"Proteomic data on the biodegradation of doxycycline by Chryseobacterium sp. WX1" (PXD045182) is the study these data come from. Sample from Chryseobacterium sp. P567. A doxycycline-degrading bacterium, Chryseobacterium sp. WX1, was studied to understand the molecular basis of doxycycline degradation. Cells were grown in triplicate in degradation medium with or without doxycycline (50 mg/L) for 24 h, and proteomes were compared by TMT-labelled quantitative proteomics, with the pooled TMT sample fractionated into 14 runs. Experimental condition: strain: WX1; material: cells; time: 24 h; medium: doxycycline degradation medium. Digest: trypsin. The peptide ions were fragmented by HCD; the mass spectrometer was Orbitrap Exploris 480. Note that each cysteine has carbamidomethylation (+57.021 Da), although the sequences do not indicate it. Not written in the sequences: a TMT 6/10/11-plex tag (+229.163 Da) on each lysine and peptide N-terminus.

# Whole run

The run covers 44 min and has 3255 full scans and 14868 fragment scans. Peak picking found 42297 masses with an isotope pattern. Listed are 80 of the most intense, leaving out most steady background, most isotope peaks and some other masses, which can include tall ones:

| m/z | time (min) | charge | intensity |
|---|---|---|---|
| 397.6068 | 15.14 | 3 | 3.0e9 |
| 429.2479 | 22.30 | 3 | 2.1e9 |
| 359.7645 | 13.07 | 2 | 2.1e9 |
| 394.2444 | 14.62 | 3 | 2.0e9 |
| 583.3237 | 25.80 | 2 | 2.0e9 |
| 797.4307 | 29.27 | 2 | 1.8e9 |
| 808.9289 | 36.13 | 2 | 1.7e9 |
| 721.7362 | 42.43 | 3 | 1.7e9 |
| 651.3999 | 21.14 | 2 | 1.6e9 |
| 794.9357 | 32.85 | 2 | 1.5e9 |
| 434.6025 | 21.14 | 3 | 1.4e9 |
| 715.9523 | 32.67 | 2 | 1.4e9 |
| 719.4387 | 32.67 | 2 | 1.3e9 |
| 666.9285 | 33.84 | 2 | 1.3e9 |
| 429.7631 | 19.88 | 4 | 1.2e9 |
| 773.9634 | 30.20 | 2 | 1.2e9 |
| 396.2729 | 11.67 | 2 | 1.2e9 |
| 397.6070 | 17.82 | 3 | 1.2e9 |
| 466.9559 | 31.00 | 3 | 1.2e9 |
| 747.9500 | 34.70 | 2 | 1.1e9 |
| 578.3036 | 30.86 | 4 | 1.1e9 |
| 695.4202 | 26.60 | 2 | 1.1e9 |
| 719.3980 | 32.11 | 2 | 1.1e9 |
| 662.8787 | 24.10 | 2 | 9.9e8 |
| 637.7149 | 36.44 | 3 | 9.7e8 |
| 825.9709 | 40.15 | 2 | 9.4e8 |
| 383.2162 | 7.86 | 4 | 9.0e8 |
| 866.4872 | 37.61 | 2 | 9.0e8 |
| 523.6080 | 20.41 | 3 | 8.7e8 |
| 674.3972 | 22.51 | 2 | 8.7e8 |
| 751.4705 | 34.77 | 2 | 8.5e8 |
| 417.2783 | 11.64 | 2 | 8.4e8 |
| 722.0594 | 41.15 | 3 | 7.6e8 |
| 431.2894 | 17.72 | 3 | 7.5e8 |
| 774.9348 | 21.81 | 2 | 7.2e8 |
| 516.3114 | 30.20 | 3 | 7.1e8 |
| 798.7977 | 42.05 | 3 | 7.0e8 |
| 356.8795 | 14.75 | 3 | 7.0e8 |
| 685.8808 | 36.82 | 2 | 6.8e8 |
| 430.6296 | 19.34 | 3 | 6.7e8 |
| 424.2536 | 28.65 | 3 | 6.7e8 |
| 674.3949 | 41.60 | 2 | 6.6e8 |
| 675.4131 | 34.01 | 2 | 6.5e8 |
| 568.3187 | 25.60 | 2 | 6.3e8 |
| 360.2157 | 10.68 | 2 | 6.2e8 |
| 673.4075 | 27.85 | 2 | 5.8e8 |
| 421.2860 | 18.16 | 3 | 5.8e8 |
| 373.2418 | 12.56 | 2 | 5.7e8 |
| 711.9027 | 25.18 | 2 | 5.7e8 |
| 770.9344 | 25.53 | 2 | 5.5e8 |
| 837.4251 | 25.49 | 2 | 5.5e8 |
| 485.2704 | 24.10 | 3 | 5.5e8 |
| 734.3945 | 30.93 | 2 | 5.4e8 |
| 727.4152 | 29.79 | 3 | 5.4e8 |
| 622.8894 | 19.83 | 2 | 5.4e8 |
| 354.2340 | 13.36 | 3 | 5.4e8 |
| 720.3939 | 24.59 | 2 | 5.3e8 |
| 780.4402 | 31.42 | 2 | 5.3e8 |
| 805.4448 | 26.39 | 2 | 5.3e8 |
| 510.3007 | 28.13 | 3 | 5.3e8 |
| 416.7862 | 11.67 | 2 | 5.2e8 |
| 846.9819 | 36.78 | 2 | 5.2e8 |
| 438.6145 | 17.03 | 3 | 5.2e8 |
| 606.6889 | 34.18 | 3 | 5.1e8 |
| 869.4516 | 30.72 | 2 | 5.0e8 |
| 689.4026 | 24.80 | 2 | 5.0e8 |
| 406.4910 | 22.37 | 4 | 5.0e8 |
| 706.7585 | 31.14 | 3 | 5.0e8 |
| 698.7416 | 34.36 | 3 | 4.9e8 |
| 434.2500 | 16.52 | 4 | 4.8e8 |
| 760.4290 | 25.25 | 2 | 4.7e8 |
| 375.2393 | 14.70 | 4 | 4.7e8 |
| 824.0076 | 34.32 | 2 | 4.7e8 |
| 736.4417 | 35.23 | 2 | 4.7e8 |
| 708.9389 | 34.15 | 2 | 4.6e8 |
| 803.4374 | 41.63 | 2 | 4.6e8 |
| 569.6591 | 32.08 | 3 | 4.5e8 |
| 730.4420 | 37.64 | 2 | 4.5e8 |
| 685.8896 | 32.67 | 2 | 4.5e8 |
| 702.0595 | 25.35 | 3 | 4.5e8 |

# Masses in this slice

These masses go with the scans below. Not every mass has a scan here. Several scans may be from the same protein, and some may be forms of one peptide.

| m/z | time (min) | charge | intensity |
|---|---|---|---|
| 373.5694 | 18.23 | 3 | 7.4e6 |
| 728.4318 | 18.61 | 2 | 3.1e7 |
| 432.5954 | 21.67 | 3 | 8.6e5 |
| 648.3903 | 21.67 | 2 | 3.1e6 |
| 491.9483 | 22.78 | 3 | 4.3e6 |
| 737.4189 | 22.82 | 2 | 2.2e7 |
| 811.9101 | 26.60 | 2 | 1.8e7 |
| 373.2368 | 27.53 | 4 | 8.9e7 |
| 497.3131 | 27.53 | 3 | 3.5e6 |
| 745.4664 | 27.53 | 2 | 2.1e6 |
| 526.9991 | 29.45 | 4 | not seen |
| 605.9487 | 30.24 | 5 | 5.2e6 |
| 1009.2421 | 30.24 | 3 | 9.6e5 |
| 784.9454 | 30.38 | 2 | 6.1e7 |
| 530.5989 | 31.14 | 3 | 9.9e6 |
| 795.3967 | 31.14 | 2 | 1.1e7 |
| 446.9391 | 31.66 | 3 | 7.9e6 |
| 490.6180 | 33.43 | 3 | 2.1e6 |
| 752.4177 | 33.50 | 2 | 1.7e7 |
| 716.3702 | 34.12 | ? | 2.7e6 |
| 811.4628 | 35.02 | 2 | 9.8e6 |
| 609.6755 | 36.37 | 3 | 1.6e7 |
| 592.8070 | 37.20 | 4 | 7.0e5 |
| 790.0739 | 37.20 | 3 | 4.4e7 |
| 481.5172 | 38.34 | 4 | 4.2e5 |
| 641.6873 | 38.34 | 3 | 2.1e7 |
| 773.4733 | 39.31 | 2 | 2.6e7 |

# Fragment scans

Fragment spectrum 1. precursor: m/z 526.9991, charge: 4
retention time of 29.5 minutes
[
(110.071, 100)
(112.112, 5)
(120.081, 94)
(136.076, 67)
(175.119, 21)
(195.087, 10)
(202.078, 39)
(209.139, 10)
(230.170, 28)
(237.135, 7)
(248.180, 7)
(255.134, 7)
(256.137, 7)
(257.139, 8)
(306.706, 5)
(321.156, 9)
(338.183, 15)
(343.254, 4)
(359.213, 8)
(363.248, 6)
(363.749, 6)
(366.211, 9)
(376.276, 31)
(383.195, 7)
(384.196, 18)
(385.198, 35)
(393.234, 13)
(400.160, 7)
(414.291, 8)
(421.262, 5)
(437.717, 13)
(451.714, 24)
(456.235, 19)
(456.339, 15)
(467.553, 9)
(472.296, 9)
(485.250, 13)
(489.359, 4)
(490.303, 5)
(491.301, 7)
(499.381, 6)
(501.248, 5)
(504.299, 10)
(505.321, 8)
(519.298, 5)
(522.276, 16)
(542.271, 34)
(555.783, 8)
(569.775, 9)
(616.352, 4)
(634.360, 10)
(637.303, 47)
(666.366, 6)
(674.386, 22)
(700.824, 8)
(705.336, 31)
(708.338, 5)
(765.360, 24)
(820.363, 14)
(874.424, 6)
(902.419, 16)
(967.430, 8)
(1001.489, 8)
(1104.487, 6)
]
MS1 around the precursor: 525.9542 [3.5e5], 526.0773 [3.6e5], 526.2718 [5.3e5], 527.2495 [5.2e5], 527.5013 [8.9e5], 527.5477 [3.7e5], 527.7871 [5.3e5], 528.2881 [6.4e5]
Peptide candidates: {"YEDAGHVHFDYGFYR": "very high"}
Source protein: Phosphoribosylamine--glycine ligase (purD, A0A4U8VSZ9, Chryseobacterium indologenes)
Peak annotations: 175.12 = y1, 338.18 = y2, 485.25 = y3, 542.27 = y4, 705.34 = y5, 820.36 = y6, 967.43 = y7, 1104.49 = y8, 393.23 = b1, 522.28 = b2, 637.30 = b3, 708.34 = b4, 765.36 = b5, 902.42 = b6, 451.71 = b6++, 1001.49 = b7, 501.25 = b7++, 569.78 = b8++, 700.82 = b10++, 467.55 = b10+++, 321.16 = y2-NH3, 874.42 = a6, 195.09 = internal-GH, 209.14 = internal-HV-CO, 237.14 = internal-HV, 400.16 = internal-HFD, 110.07 = immonium H, 120.08 = immonium F, 136.08 = immonium Y, 230.17 = intact tag

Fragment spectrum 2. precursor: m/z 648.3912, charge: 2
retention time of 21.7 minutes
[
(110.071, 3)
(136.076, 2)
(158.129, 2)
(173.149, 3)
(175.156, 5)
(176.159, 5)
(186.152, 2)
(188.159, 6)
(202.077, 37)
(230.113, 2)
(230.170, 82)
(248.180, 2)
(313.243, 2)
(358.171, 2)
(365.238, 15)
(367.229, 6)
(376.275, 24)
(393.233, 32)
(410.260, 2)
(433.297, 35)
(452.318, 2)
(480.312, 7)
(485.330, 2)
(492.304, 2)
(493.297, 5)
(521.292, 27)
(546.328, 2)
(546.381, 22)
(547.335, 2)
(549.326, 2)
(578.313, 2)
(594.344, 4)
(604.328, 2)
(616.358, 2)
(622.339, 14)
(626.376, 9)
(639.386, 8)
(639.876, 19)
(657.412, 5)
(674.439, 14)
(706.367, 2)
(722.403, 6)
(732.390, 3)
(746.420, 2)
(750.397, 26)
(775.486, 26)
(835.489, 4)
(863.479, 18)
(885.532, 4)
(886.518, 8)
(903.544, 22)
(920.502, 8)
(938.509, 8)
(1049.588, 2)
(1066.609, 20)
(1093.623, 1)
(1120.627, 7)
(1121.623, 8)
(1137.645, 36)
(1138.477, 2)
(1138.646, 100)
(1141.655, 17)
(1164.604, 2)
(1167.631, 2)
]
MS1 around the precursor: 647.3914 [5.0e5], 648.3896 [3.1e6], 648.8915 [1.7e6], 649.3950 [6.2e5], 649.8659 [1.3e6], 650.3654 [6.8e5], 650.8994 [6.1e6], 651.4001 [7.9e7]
Peptide candidates: {"YQTQLGK": "very high"}
Source protein: Threonylcarbamoyladenosine tRNA methylthiotransferase MtaB (mtaB, A0AAD1DXD4, Chryseobacterium indologenes)
Peak annotations: 376.28 = y1, 433.30 = y2, 546.38 = y3, 674.44 = y4, 775.49 = y5, 903.54 = y6, 393.23 = b1, 521.29 = b2, 622.34 = b3, 750.40 = b4, 863.48 = b5, 920.50 = b6, 657.41 = y4-NH3, 885.53 = y6-H2O, 886.52 = y6-NH3, 604.33 = b3-H2O, 732.39 = b4-H2O, 365.24 = a1, 493.30 = a2, 594.34 = a3, 722.40 = a4, 835.49 = a5, 639.39 = prec-H2O++, 639.88 = prec-NH3++, 230.11 = internal-QT, 358.17 = internal-QTQ, 136.08 = immonium Y, 230.17 = intact tag

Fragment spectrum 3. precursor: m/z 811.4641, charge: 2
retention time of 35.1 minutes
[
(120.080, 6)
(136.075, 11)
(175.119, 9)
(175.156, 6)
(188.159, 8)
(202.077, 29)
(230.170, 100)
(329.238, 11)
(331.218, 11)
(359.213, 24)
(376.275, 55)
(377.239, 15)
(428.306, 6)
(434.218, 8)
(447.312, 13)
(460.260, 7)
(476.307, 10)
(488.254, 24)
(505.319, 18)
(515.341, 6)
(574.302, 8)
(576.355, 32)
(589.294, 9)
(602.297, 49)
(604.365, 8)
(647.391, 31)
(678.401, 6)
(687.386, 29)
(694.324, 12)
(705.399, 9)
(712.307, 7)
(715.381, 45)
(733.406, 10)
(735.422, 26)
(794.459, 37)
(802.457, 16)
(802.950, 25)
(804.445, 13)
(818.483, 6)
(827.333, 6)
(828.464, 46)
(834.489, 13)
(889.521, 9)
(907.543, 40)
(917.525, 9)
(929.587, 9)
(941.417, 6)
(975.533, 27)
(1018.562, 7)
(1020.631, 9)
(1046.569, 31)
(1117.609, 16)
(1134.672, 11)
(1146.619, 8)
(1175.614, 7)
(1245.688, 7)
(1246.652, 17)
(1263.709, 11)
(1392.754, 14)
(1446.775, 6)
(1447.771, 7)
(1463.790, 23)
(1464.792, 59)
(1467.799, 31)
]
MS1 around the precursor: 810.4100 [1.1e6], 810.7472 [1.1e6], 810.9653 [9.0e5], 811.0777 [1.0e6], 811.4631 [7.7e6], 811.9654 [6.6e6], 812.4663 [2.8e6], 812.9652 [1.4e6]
Peptide candidates: {"EENILFAAEK": "very high"}
Source protein: TetR/AcrR family transcriptional regulator (EU348_03485, A0A411DIR8, Chryseobacterium indologenes)
Peak annotations: 376.28 = y1, 505.32 = y2, 576.36 = y3, 647.39 = y4, 794.46 = y5, 907.54 = y6, 1020.63 = y7, 1134.67 = y8, 1263.71 = y9, 359.21 = b1, 488.25 = b2, 602.30 = b3, 715.38 = b4, 828.46 = b5, 975.53 = b6, 1046.57 = b7, 1117.61 = b8, 1246.65 = b9, 331.22 = a1, 460.26 = a2, 574.30 = a3, 687.39 = a4, 802.46 = prec-H2O++, 802.95 = prec-NH3++, 120.08 = immonium F, 230.17 = intact tag

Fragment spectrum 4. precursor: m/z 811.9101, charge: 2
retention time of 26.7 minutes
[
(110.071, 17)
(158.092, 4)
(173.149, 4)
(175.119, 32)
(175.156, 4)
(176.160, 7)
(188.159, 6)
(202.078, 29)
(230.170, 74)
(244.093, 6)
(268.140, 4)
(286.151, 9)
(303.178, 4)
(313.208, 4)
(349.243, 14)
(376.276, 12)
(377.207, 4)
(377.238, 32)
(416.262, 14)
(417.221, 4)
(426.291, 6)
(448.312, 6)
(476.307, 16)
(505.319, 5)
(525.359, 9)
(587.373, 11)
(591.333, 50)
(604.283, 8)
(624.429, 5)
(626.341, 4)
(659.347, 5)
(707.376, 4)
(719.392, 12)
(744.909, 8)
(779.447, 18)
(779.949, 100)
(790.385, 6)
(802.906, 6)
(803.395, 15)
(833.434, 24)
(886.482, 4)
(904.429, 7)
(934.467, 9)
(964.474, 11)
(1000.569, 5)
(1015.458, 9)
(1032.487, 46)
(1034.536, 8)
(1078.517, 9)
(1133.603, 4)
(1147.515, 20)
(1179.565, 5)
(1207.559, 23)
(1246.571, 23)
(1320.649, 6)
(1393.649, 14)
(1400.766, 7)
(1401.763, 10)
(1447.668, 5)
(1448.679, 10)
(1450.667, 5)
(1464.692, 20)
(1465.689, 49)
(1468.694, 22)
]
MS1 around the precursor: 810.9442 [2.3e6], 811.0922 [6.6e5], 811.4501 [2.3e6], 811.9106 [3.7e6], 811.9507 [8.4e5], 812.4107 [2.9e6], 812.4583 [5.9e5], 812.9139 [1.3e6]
Peptide candidates: {"FVDQNMNEIQR": "very high"}
Source protein: Uncharacterized protein (EG352_06325, A0AAD0Z0E6, Chryseobacterium indologenes)
Peak annotations: 175.12 = y1, 303.18 = y2, 416.26 = y3, 659.35 = y5, 790.39 = y6, 904.43 = y7, 1032.49 = y8, 1147.52 = y9, 377.24 = b1, 476.31 = b2, 591.33 = b3, 719.39 = b4, 833.43 = b5, 964.47 = b6, 1078.52 = b7, 1207.56 = b8, 1320.65 = b9, 158.09 = y1-NH3, 286.15 = y2-NH3, 1015.46 = y8-NH3, 349.24 = a1, 448.31 = a2, 1179.57 = a8, 802.91 = prec-H2O++, 803.40 = prec-NH3++, 244.09 = internal-DQ, 230.17 = intact tag

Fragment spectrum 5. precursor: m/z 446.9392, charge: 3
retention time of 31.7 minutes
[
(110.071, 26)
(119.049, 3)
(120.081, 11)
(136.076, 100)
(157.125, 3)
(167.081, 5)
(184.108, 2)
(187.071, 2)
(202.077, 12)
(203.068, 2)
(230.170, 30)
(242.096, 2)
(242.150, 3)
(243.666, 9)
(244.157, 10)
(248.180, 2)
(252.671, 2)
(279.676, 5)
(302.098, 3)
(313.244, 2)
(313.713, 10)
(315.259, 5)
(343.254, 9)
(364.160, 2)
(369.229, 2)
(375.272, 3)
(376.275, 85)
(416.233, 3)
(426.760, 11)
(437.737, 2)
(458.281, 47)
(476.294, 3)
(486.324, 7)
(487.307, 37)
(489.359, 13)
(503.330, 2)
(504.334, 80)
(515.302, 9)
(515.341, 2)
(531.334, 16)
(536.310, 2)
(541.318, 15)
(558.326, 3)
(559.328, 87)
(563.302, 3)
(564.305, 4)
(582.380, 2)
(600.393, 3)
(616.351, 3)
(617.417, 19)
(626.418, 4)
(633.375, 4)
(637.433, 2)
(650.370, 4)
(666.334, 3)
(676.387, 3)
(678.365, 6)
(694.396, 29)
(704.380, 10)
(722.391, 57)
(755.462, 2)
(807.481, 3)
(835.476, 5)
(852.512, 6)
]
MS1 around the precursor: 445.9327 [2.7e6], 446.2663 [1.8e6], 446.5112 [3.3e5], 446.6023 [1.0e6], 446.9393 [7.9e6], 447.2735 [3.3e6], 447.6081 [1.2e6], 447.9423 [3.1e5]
Peptide candidates: {"IDTYLQK": "high"}
Peak annotations: 376.28 = y1, 504.33 = y2, 252.67 = y2++, 617.42 = y3, 343.25 = b1, 458.28 = b2, 559.33 = b3, 722.39 = b4, 835.48 = b5, 486.32 = y2-H2O, 487.31 = y2-NH3, 244.16 = y2-NH3++, 600.39 = y3-NH3, 541.32 = b3-H2O, 704.38 = b4-H2O, 315.26 = a1, 531.33 = a3, 694.40 = a4, 807.48 = a5, 242.15 = internal-LQ, 136.08 = immonium Y, 230.17 = intact tag

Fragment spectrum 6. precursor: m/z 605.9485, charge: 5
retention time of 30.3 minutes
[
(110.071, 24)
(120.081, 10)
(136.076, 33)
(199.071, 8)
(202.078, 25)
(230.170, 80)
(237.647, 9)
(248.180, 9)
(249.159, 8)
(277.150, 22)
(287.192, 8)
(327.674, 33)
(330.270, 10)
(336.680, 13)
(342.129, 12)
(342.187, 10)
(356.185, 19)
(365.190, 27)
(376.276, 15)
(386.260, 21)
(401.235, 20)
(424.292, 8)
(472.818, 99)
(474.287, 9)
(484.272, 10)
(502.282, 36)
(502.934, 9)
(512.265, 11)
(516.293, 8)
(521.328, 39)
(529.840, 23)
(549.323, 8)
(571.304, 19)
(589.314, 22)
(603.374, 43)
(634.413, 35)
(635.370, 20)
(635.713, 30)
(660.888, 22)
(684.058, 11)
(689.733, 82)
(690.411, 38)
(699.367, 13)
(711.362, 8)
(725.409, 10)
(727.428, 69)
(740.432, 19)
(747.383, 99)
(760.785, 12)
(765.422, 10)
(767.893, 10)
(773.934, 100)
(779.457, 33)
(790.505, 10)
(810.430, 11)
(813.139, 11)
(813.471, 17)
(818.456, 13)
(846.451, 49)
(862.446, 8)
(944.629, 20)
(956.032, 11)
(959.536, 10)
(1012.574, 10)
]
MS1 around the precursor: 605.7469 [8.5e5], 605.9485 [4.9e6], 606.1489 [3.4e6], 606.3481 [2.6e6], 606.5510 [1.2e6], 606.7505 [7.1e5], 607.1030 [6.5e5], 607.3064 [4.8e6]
Peptide candidates: {"GNTSTGVLYKPEDFNPNKK": "very high"}
Source protein: S9 family peptidase (EG352_11715, A0AAD1DVF7, Chryseobacterium indologenes)
Peak annotations: 376.28 = y1, 424.29 = y3++, 944.63 = y4, 472.82 = y4++, 529.84 = y5++, 603.37 = y6++, 660.89 = y7++, 725.41 = y8++, 773.93 = y9++, 516.29 = y9+++, 689.73 = y11+++, 727.43 = y12+++, 779.46 = y14+++, 813.14 = y15+++, 287.19 = b1, 401.24 = b2, 502.28 = b3, 589.31 = b4, 747.38 = b6, 846.45 = b7, 959.54 = b8, 740.43 = b10++, 521.33 = y5-NH3++, 765.42 = y9-NH3++, 484.27 = b3-H2O, 571.30 = b4-H2O, 474.29 = a3, 818.46 = a7, 342.13 = internal-PED, 634.41 = internal-LYK, 120.08 = immonium F, 136.08 = immonium Y, 230.17 = intact tag, 813.47 = y15+++ iso1

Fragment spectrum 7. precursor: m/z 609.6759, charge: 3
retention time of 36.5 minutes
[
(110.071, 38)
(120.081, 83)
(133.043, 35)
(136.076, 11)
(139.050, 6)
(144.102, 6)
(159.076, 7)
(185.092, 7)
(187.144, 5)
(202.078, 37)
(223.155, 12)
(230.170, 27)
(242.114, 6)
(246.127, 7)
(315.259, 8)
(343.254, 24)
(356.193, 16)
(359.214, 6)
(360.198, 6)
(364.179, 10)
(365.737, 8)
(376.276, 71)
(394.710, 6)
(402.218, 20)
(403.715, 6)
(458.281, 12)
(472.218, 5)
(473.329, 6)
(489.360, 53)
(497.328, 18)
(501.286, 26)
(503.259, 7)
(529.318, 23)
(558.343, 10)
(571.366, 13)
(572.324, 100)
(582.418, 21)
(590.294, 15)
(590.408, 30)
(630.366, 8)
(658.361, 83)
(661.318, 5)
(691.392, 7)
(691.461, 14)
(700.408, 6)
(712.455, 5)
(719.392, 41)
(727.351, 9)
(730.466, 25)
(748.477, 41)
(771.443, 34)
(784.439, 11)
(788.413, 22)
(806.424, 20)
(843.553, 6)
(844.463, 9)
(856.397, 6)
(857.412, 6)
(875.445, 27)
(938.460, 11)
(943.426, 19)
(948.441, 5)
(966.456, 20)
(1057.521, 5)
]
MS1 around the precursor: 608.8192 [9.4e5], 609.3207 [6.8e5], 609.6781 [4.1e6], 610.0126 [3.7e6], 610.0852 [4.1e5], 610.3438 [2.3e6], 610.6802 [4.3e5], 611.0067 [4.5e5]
Peptide candidates: {"GDVAFSCLGTTLK": "very high"}
Source protein: Semialdehyde dehydrogenase (EU348_11340, A0A411DMZ3, Chryseobacterium indologenes)
Peak annotations: 376.28 = y1, 489.36 = y2, 590.41 = y3, 691.46 = y4, 748.48 = y5, 402.22 = b2, 501.29 = b3, 572.32 = b4, 719.39 = b5, 806.42 = b6, 966.46 = b7, 730.47 = y5-H2O, 365.74 = y5-H2O++, 843.55 = y6-H2O, 788.41 = b6-H2O, 948.44 = b7-H2O, 938.46 = a7, 159.08 = internal-GT, 120.08 = immonium F, 133.04 = immonium C(cam), 230.17 = intact tag

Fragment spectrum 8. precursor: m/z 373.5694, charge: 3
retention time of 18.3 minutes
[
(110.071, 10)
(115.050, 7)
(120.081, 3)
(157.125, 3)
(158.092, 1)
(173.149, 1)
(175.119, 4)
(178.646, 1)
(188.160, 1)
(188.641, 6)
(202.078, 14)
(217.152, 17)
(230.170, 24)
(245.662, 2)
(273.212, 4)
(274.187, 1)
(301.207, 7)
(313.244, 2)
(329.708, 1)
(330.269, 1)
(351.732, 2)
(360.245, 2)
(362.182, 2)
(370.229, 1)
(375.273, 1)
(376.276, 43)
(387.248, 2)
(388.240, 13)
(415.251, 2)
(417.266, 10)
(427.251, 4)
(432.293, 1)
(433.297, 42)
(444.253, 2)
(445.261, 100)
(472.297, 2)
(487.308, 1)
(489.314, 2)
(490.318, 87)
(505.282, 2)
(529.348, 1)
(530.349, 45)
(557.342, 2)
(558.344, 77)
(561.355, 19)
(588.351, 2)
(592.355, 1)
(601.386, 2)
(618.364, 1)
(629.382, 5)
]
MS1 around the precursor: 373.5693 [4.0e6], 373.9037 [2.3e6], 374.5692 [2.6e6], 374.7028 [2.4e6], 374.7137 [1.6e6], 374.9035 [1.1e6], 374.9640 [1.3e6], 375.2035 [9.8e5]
Peptide candidates: {"ASGLAGGK": "very high"}
Source protein: Phosphoribosylamine--glycine ligase (purD, A0A4U8VSZ9, Chryseobacterium indologenes)
Peak annotations: 376.28 = y1, 188.64 = y1++, 433.30 = y2, 217.15 = y2++, 490.32 = y3, 245.66 = y3++, 561.36 = y4, 301.21 = b1, 388.24 = b2, 445.26 = b3, 558.34 = b4, 629.38 = b5, 370.23 = b2-H2O, 427.25 = b3-H2O, 273.21 = a1, 360.25 = a2, 417.27 = a3, 530.35 = a4, 601.39 = a5, 115.05 = internal-GG, 230.17 = intact tag

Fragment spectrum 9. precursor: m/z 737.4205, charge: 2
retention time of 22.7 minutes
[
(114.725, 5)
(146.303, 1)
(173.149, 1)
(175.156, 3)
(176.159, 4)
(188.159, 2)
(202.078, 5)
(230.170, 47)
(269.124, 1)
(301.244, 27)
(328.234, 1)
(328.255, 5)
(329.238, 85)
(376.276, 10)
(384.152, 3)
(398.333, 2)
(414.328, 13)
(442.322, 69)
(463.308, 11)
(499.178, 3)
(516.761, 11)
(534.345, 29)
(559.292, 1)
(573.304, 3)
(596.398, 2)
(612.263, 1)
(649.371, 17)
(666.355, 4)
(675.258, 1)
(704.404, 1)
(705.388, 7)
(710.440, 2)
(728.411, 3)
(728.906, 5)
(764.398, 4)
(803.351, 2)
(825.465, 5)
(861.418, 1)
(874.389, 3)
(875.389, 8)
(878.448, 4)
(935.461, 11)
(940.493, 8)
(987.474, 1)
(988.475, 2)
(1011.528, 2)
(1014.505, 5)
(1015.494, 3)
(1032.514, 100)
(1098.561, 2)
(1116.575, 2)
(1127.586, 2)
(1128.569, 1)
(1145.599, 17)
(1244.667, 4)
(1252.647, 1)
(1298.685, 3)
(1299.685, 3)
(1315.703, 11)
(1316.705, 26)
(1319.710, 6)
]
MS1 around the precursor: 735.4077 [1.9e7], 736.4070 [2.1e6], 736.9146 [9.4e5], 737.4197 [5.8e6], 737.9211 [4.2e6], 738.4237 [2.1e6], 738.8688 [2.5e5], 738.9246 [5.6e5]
Peptide candidates: {"VIPGNDDASK": "very high"}
Source protein: Small ribosomal subunit protein uS2 (rpsB, A0A411DHX8, Chryseobacterium indologenes)
Peak annotations: 376.28 = y1, 463.31 = y2, 534.35 = y3, 649.37 = y4, 764.40 = y5, 878.45 = y6, 935.46 = y7, 1032.51 = y8, 516.76 = y8++, 1145.60 = y9, 573.30 = y9++, 329.24 = b1, 442.32 = b2, 596.40 = b4, 710.44 = b5, 825.47 = b6, 940.49 = b7, 1011.53 = b8, 1098.56 = b9, 861.42 = y6-NH3, 1014.51 = y8-H2O, 1015.49 = y8-NH3, 1127.59 = y9-H2O, 1128.57 = y9-NH3, 301.24 = a1, 414.33 = a2, 728.41 = prec-H2O++, 728.91 = prec-NH3++, 269.12 = internal-PGN, 384.15 = internal-PGND, 499.18 = internal-PGNDD, 230.17 = intact tag

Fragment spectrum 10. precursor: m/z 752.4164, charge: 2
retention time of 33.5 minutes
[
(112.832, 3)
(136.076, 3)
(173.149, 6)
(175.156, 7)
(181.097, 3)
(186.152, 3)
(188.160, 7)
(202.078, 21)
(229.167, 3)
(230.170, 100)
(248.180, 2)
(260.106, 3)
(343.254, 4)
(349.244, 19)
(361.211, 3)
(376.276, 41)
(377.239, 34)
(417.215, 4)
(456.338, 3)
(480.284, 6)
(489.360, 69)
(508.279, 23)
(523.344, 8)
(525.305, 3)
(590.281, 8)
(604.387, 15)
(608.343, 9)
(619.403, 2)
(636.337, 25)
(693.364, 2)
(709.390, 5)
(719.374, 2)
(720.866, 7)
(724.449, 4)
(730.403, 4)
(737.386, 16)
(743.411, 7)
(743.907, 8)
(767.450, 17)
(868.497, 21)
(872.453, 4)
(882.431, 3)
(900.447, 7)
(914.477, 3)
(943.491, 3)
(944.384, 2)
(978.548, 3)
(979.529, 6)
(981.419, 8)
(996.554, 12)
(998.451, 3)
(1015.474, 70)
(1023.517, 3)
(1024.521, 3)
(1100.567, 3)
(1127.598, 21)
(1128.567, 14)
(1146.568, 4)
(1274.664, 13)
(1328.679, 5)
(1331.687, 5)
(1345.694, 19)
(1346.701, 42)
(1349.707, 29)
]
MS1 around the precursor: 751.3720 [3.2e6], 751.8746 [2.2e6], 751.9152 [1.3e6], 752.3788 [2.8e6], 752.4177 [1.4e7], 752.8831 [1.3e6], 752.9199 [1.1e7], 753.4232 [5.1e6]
Peptide candidates: {"FMQTYDIK": "very high"}
Source protein: Phosphoribosylamine--glycine ligase (purD, A0A4U8VSZ9, Chryseobacterium indologenes)
Peak annotations: 376.28 = y1, 489.36 = y2, 604.39 = y3, 767.45 = y4, 868.50 = y5, 996.55 = y6, 1127.60 = y7, 377.24 = b1, 508.28 = b2, 636.34 = b3, 737.39 = b4, 900.45 = b5, 1015.47 = b6, 1128.57 = b7, 978.55 = y6-H2O, 979.53 = y6-NH3, 719.37 = b4-H2O, 882.43 = b5-H2O, 998.45 = b6-NH3, 349.24 = a1, 480.28 = a2, 608.34 = a3, 709.39 = a4, 872.45 = a5, 1100.57 = a7, 743.41 = prec-H2O++, 743.91 = prec-NH3++, 260.11 = internal-MQ, 136.08 = immonium Y, 230.17 = intact tag

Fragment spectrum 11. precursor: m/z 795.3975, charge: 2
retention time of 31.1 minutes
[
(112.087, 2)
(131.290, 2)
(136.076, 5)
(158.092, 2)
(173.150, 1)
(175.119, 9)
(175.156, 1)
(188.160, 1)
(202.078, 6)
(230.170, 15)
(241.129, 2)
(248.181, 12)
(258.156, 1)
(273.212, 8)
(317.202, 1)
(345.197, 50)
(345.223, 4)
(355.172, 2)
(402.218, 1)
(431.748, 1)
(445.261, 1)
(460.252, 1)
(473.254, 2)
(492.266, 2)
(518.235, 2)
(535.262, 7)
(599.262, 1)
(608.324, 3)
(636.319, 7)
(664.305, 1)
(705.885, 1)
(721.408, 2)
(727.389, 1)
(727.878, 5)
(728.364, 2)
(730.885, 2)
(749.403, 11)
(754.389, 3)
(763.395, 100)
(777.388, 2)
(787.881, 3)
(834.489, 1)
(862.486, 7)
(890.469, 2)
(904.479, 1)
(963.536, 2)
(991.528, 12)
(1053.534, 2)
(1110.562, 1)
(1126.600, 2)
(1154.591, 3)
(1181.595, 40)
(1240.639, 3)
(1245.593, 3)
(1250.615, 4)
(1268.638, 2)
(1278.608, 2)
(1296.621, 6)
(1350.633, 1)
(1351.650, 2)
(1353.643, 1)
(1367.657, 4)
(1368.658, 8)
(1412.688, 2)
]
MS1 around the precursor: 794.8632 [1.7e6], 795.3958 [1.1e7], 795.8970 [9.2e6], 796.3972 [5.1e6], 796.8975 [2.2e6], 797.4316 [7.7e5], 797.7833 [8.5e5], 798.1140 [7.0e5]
Peptide candidates: {"N(deam)GAYLLEYNM(ox)R": "very high"}
Source protein: Phosphoribosylamine--glycine ligase (purD, A0A4U8VSZ9, Chryseobacterium indologenes)
Peak annotations: 175.12 = y1, 599.26 = y4, 1245.59 = y10, 345.20 = b1, 402.22 = b2, 473.25 = b3, 636.32 = b4, 749.40 = b5, 862.49 = b6, 991.53 = b7, 1154.59 = b8, 1268.64 = b9, 158.09 = y1-NH3, 258.16 = y2-CH4SO, 535.26 = y4-CH4SO, 664.31 = y5-CH4SO, 777.39 = y6-CH4SO, 890.47 = y7-CH4SO, 1053.53 = y8-CH4SO, 1181.60 = y10-CH4SO, 1250.62 = b9-H2O, 317.20 = a1, 445.26 = a3, 608.32 = a4, 721.41 = a5, 834.49 = a6, 963.54 = a7, 1126.60 = a8, 1240.64 = a9, 763.40 = prec-CH4SO++, 112.09 = immonium R-NH3, 136.08 = immonium Y, 230.17 = intact tag

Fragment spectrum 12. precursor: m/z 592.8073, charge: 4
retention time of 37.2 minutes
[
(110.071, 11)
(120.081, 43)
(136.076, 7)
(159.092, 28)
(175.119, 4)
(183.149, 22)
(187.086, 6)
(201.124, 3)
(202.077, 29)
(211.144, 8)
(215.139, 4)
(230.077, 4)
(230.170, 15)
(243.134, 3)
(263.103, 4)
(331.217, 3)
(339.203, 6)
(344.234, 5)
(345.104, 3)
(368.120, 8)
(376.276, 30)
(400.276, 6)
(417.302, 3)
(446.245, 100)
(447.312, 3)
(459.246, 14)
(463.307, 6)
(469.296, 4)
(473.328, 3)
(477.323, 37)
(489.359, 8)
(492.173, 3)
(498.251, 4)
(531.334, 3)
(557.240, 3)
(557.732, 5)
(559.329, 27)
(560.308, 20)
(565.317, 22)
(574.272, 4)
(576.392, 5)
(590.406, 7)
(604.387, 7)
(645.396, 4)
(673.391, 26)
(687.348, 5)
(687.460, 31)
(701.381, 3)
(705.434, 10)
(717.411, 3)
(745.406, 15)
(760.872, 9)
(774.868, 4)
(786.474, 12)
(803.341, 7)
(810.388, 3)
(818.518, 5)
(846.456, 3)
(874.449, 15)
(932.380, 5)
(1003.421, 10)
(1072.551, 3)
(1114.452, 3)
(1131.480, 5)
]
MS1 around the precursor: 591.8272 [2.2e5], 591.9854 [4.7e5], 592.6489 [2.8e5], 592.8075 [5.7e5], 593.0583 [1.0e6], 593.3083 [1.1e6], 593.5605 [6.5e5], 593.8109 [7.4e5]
Peptide candidates: {"TDIWEFDNDSTQPITK": "very high"}
Source protein: Lipocalin-like domain-containing protein (EU348_03640, A0A411DIX6, Chryseobacterium indologenes)
Peak annotations: 376.28 = y1, 477.32 = y2, 590.41 = y3, 687.46 = y4, 344.23 = y4++, 331.22 = b1, 446.25 = b2, 559.33 = b3, 745.41 = b4, 874.45 = b5, 531.33 = a3, 717.41 = a4, 846.46 = a5, 183.15 = internal-PI-CO, 211.14 = internal-PI, 215.14 = internal-IT, 230.08 = internal-DN, 263.10 = internal-FD, 339.20 = internal-QPI, 345.10 = internal-DND, 492.17 = internal-FDND, 120.08 = immonium F, 159.09 = immonium W, 230.17 = intact tag

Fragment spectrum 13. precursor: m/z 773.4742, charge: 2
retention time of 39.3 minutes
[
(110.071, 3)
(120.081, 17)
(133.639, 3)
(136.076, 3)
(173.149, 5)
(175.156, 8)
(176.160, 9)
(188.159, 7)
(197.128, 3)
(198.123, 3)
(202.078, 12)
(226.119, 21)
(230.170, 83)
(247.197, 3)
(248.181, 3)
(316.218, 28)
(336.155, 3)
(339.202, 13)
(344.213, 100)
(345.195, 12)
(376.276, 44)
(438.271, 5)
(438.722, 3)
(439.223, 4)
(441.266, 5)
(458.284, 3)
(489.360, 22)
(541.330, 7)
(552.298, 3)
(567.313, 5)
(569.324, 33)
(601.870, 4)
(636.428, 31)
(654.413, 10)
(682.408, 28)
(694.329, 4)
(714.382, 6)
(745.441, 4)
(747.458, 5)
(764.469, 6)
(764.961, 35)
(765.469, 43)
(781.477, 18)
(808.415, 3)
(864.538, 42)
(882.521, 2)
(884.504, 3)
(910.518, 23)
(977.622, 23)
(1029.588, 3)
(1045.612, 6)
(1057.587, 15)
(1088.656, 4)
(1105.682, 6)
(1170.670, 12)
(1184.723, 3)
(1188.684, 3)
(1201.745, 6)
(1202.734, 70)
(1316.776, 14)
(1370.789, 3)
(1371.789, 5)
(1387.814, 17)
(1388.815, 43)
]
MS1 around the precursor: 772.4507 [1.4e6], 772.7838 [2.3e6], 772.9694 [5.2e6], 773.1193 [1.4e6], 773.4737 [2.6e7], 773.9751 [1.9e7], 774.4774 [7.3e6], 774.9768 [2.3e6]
Peptide candidates: {"NPQIVEFLK": "very high"}
Source protein: TetR/AcrR family transcriptional regulator (EU348_03485, A0A411DIR8, Chryseobacterium indologenes)
Peak annotations: 376.28 = y1, 489.36 = y2, 636.43 = y3, 765.47 = y4, 864.54 = y5, 977.62 = y6, 1105.68 = y7, 1202.73 = y8, 601.87 = y8++, 344.21 = b1, 441.27 = b2, 569.32 = b3, 682.41 = b4, 781.48 = b5, 910.52 = b6, 1057.59 = b7, 1170.67 = b8, 747.46 = y4-H2O, 1088.66 = y7-NH3, 1184.72 = y8-H2O, 552.30 = b3-NH3, 316.22 = a1, 541.33 = a3, 654.41 = a4, 882.52 = a6, 1029.59 = a7, 764.47 = prec-H2O++, 764.96 = prec-NH3++, 198.12 = internal-PQ-CO, 226.12 = internal-PQ, 339.20 = internal-PQI, 438.27 = internal-PQIV, 567.31 = internal-PQIVE, 714.38 = internal-PQIVEF, 120.08 = immonium F, 230.17 = intact tag

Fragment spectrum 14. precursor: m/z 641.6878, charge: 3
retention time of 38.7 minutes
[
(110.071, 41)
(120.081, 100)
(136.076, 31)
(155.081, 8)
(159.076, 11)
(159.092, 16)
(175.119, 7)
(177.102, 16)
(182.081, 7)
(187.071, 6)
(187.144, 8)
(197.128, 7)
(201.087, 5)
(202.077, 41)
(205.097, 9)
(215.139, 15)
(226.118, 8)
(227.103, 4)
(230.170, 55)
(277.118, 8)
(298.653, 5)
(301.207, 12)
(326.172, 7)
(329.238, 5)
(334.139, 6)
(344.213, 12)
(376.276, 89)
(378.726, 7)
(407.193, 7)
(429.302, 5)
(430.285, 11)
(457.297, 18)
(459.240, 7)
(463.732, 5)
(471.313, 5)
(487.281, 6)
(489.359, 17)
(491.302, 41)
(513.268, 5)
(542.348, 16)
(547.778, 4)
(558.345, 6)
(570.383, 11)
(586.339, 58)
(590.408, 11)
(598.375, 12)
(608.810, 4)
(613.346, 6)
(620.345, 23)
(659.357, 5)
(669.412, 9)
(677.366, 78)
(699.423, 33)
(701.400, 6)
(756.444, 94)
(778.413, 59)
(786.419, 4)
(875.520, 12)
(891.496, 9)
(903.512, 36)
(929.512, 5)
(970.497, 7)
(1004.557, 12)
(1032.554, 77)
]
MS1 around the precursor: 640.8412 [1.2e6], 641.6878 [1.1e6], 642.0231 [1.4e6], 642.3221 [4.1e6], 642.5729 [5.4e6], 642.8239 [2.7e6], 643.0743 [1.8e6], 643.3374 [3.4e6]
Peptide candidates: {"NIEIGFEITGEDK": "very high"}
Source protein: a variant or close relative of Phosphoribosylamine--glycine ligase (purD, A0A4U8VSZ9, Chryseobacterium indologenes)
Peak annotations: 376.28 = y1, 491.30 = y2, 620.35 = y3, 677.37 = y4, 778.41 = y5, 891.50 = y6, 344.21 = b1, 457.30 = b2, 586.34 = b3, 699.42 = b4, 756.44 = b5, 903.51 = b6, 1032.55 = b7, 659.36 = y4-H2O, 429.30 = a2, 558.35 = a3, 875.52 = a6, 1004.56 = a7, 159.08 = internal-TG, 177.10 = internal-GF-CO, 187.07 = internal-GE, 187.14 = internal-IT-CO, 197.13 = internal-IT-H2O, 205.10 = internal-GF, 215.14 = internal-IT, 277.12 = internal-FE, 334.14 = internal-GFE, 120.08 = immonium F, 230.17 = intact tag

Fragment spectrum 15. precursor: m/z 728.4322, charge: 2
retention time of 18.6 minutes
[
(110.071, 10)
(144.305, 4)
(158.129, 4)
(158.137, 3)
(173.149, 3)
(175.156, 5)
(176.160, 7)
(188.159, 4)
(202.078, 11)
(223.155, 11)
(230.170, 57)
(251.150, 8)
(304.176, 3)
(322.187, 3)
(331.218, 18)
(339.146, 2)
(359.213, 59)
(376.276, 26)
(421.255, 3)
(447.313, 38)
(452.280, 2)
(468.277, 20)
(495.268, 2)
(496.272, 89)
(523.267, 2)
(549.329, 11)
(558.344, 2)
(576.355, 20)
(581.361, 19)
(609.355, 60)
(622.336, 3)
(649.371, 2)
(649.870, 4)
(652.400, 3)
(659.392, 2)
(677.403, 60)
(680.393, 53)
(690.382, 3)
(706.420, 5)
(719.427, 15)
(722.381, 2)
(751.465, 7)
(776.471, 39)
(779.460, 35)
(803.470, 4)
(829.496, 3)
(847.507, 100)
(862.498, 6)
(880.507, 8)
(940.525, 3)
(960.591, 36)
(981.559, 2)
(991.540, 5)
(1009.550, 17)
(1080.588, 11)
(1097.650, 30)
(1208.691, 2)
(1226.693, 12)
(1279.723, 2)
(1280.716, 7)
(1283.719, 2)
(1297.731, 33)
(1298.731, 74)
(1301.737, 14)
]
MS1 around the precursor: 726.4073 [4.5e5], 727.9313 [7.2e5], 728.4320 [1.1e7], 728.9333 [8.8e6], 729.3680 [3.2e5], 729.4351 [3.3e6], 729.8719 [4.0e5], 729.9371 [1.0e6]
Peptide candidates: {"EHIAVTEAK": "very high"}
Source protein: Small ribosomal subunit protein uS2 (rpsB, A0A411DHX8, Chryseobacterium indologenes)
Peak annotations: 376.28 = y1, 447.31 = y2, 576.36 = y3, 677.40 = y4, 776.47 = y5, 847.51 = y6, 960.59 = y7, 1097.65 = y8, 549.33 = y8++, 359.21 = b1, 496.27 = b2, 609.36 = b3, 680.39 = b4, 779.46 = b5, 880.51 = b6, 1009.55 = b7, 1080.59 = b8, 558.34 = y3-H2O, 659.39 = y4-H2O, 829.50 = y6-H2O, 862.50 = b6-H2O, 991.54 = b7-H2O, 331.22 = a1, 468.28 = a2, 581.36 = a3, 652.40 = a4, 751.47 = a5, 981.56 = a7, 719.43 = prec-H2O++, 223.16 = internal-HI-CO, 251.15 = internal-HI, 322.19 = internal-HIA, 421.26 = internal-HIAV, 110.07 = immonium H, 230.17 = intact tag

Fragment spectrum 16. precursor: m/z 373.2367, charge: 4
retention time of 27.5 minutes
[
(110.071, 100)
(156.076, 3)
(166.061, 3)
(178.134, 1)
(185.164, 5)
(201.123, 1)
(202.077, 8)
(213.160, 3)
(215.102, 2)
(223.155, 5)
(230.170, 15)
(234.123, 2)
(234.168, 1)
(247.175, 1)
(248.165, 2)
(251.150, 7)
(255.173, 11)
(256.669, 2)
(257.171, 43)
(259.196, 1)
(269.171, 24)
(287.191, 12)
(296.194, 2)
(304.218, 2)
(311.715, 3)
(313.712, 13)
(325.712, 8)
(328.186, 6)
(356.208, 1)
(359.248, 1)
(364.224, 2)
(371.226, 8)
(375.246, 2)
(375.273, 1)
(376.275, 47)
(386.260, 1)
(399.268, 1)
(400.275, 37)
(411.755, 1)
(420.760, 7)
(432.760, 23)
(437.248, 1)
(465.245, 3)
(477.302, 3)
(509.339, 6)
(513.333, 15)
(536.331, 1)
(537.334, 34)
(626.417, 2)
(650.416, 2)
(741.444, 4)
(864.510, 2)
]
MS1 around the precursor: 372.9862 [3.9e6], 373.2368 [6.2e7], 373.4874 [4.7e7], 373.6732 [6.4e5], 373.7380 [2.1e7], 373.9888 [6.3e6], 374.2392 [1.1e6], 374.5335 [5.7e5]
Peptide candidates: {"GIHIVDLHK": "very high"}
Source protein: Small ribosomal subunit protein uS2 (rpsB, A0A411DHX8, Chryseobacterium indologenes)
Peak annotations: 376.28 = y1, 513.33 = y2, 257.17 = y2++, 626.42 = y3, 313.71 = y3++, 741.44 = y4, 371.23 = y4++, 420.76 = y5++, 477.30 = y6++, 364.22 = y7+++, 287.19 = b1, 400.28 = b2, 537.33 = b3, 269.17 = b3++, 650.42 = b4, 325.71 = b4++, 375.25 = b5++, 864.51 = b6, 432.76 = b6++, 359.25 = y1-NH3, 411.76 = y5-H2O++, 259.20 = a1, 509.34 = a3, 185.16 = internal-IV-CO, 213.16 = internal-IV, 215.10 = internal-VD, 223.16 = internal-IH-CO, 251.15 = internal-IH, 328.19 = internal-IVD, 465.25 = internal-HIVD, 110.07 = immonium H, 230.17 = intact tag

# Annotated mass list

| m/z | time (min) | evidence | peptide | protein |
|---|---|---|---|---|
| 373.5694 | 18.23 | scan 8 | ASGLAGGK | purD |
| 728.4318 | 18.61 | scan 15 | EHIAVTEAK | rpsB |
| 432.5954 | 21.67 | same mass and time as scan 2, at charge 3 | YQTQLGK | mtaB |
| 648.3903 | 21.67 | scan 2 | YQTQLGK | mtaB |
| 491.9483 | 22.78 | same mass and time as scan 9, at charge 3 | VIPGNDDASK | rpsB |
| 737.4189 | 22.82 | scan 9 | VIPGNDDASK | rpsB |
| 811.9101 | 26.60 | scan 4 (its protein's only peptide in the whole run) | FVDQNMNEIQR | Uncharacterized protein (A0AAD0Z0E6) (rests on one peptide) |
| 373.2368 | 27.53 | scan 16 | GIHIVDLHK | rpsB |
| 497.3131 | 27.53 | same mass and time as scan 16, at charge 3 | GIHIVDLHK | rpsB |
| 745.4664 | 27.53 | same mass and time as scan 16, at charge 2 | GIHIVDLHK | rpsB |
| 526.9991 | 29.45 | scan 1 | YEDAGHVHFDYGFYR | purD |
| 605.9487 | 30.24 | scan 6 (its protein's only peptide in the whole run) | GNTSTGVLYKPEDFNPNKK | S9 family peptidase (A0AAD1DVF7) (rests on one peptide) |
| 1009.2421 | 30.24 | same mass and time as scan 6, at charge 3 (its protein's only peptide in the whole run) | GNTSTGVLYKPEDFNPNKK | S9 family peptidase (A0AAD1DVF7) (rests on one peptide) |
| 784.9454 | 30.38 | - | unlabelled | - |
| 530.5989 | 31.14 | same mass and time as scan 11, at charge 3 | N(deam)GAYLLEYNM(ox)R | purD |
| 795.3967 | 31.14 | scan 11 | N(deam)GAYLLEYNM(ox)R | purD |
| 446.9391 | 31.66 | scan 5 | IDTYLQK | - |
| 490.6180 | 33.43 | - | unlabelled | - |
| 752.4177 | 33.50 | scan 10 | FMQTYDIK | purD |
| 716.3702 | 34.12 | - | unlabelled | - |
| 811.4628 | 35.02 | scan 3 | EENILFAAEK | TetR/AcrR family transcriptional regulator (A0A411DIR8) |
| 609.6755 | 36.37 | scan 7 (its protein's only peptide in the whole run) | GDVAFSCLGTTLK | Semialdehyde dehydrogenase (A0A411DMZ3) (rests on one peptide) |
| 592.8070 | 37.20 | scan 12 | TDIWEFDNDSTQPITK | Lipocalin-like domain-containing protein (A0A411DIX6) |
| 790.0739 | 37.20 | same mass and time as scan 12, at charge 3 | TDIWEFDNDSTQPITK | Lipocalin-like domain-containing protein (A0A411DIX6) |
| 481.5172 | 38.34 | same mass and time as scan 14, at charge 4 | NIEIGFEITGEDK | a variant or close relative of purD |
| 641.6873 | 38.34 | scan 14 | NIEIGFEITGEDK | a variant or close relative of purD |
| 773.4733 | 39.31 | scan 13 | NPQIVEFLK | TetR/AcrR family transcriptional regulator (A0A411DIR8) |

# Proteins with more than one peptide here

- Scans 1, 8, 10, 11 and 14: 5 peptides of Phosphoribosylamine--glycine ligase (purD, A0A4U8VSZ9, Chryseobacterium indologenes) or of its close relatives.
- Scans 3 and 13: 2 peptides of TetR/AcrR family transcriptional regulator (EU348_03485, A0A411DIR8, Chryseobacterium indologenes). These scans cover residues 9-18 and 115-123 of its 212 residues.
- Scans 9, 15 and 16: 3 peptides of Small ribosomal subunit protein uS2 (rpsB, A0A411DHX8, Chryseobacterium indologenes). These scans cover residues 37-45, 169-177 and 199-208 of its 253 residues.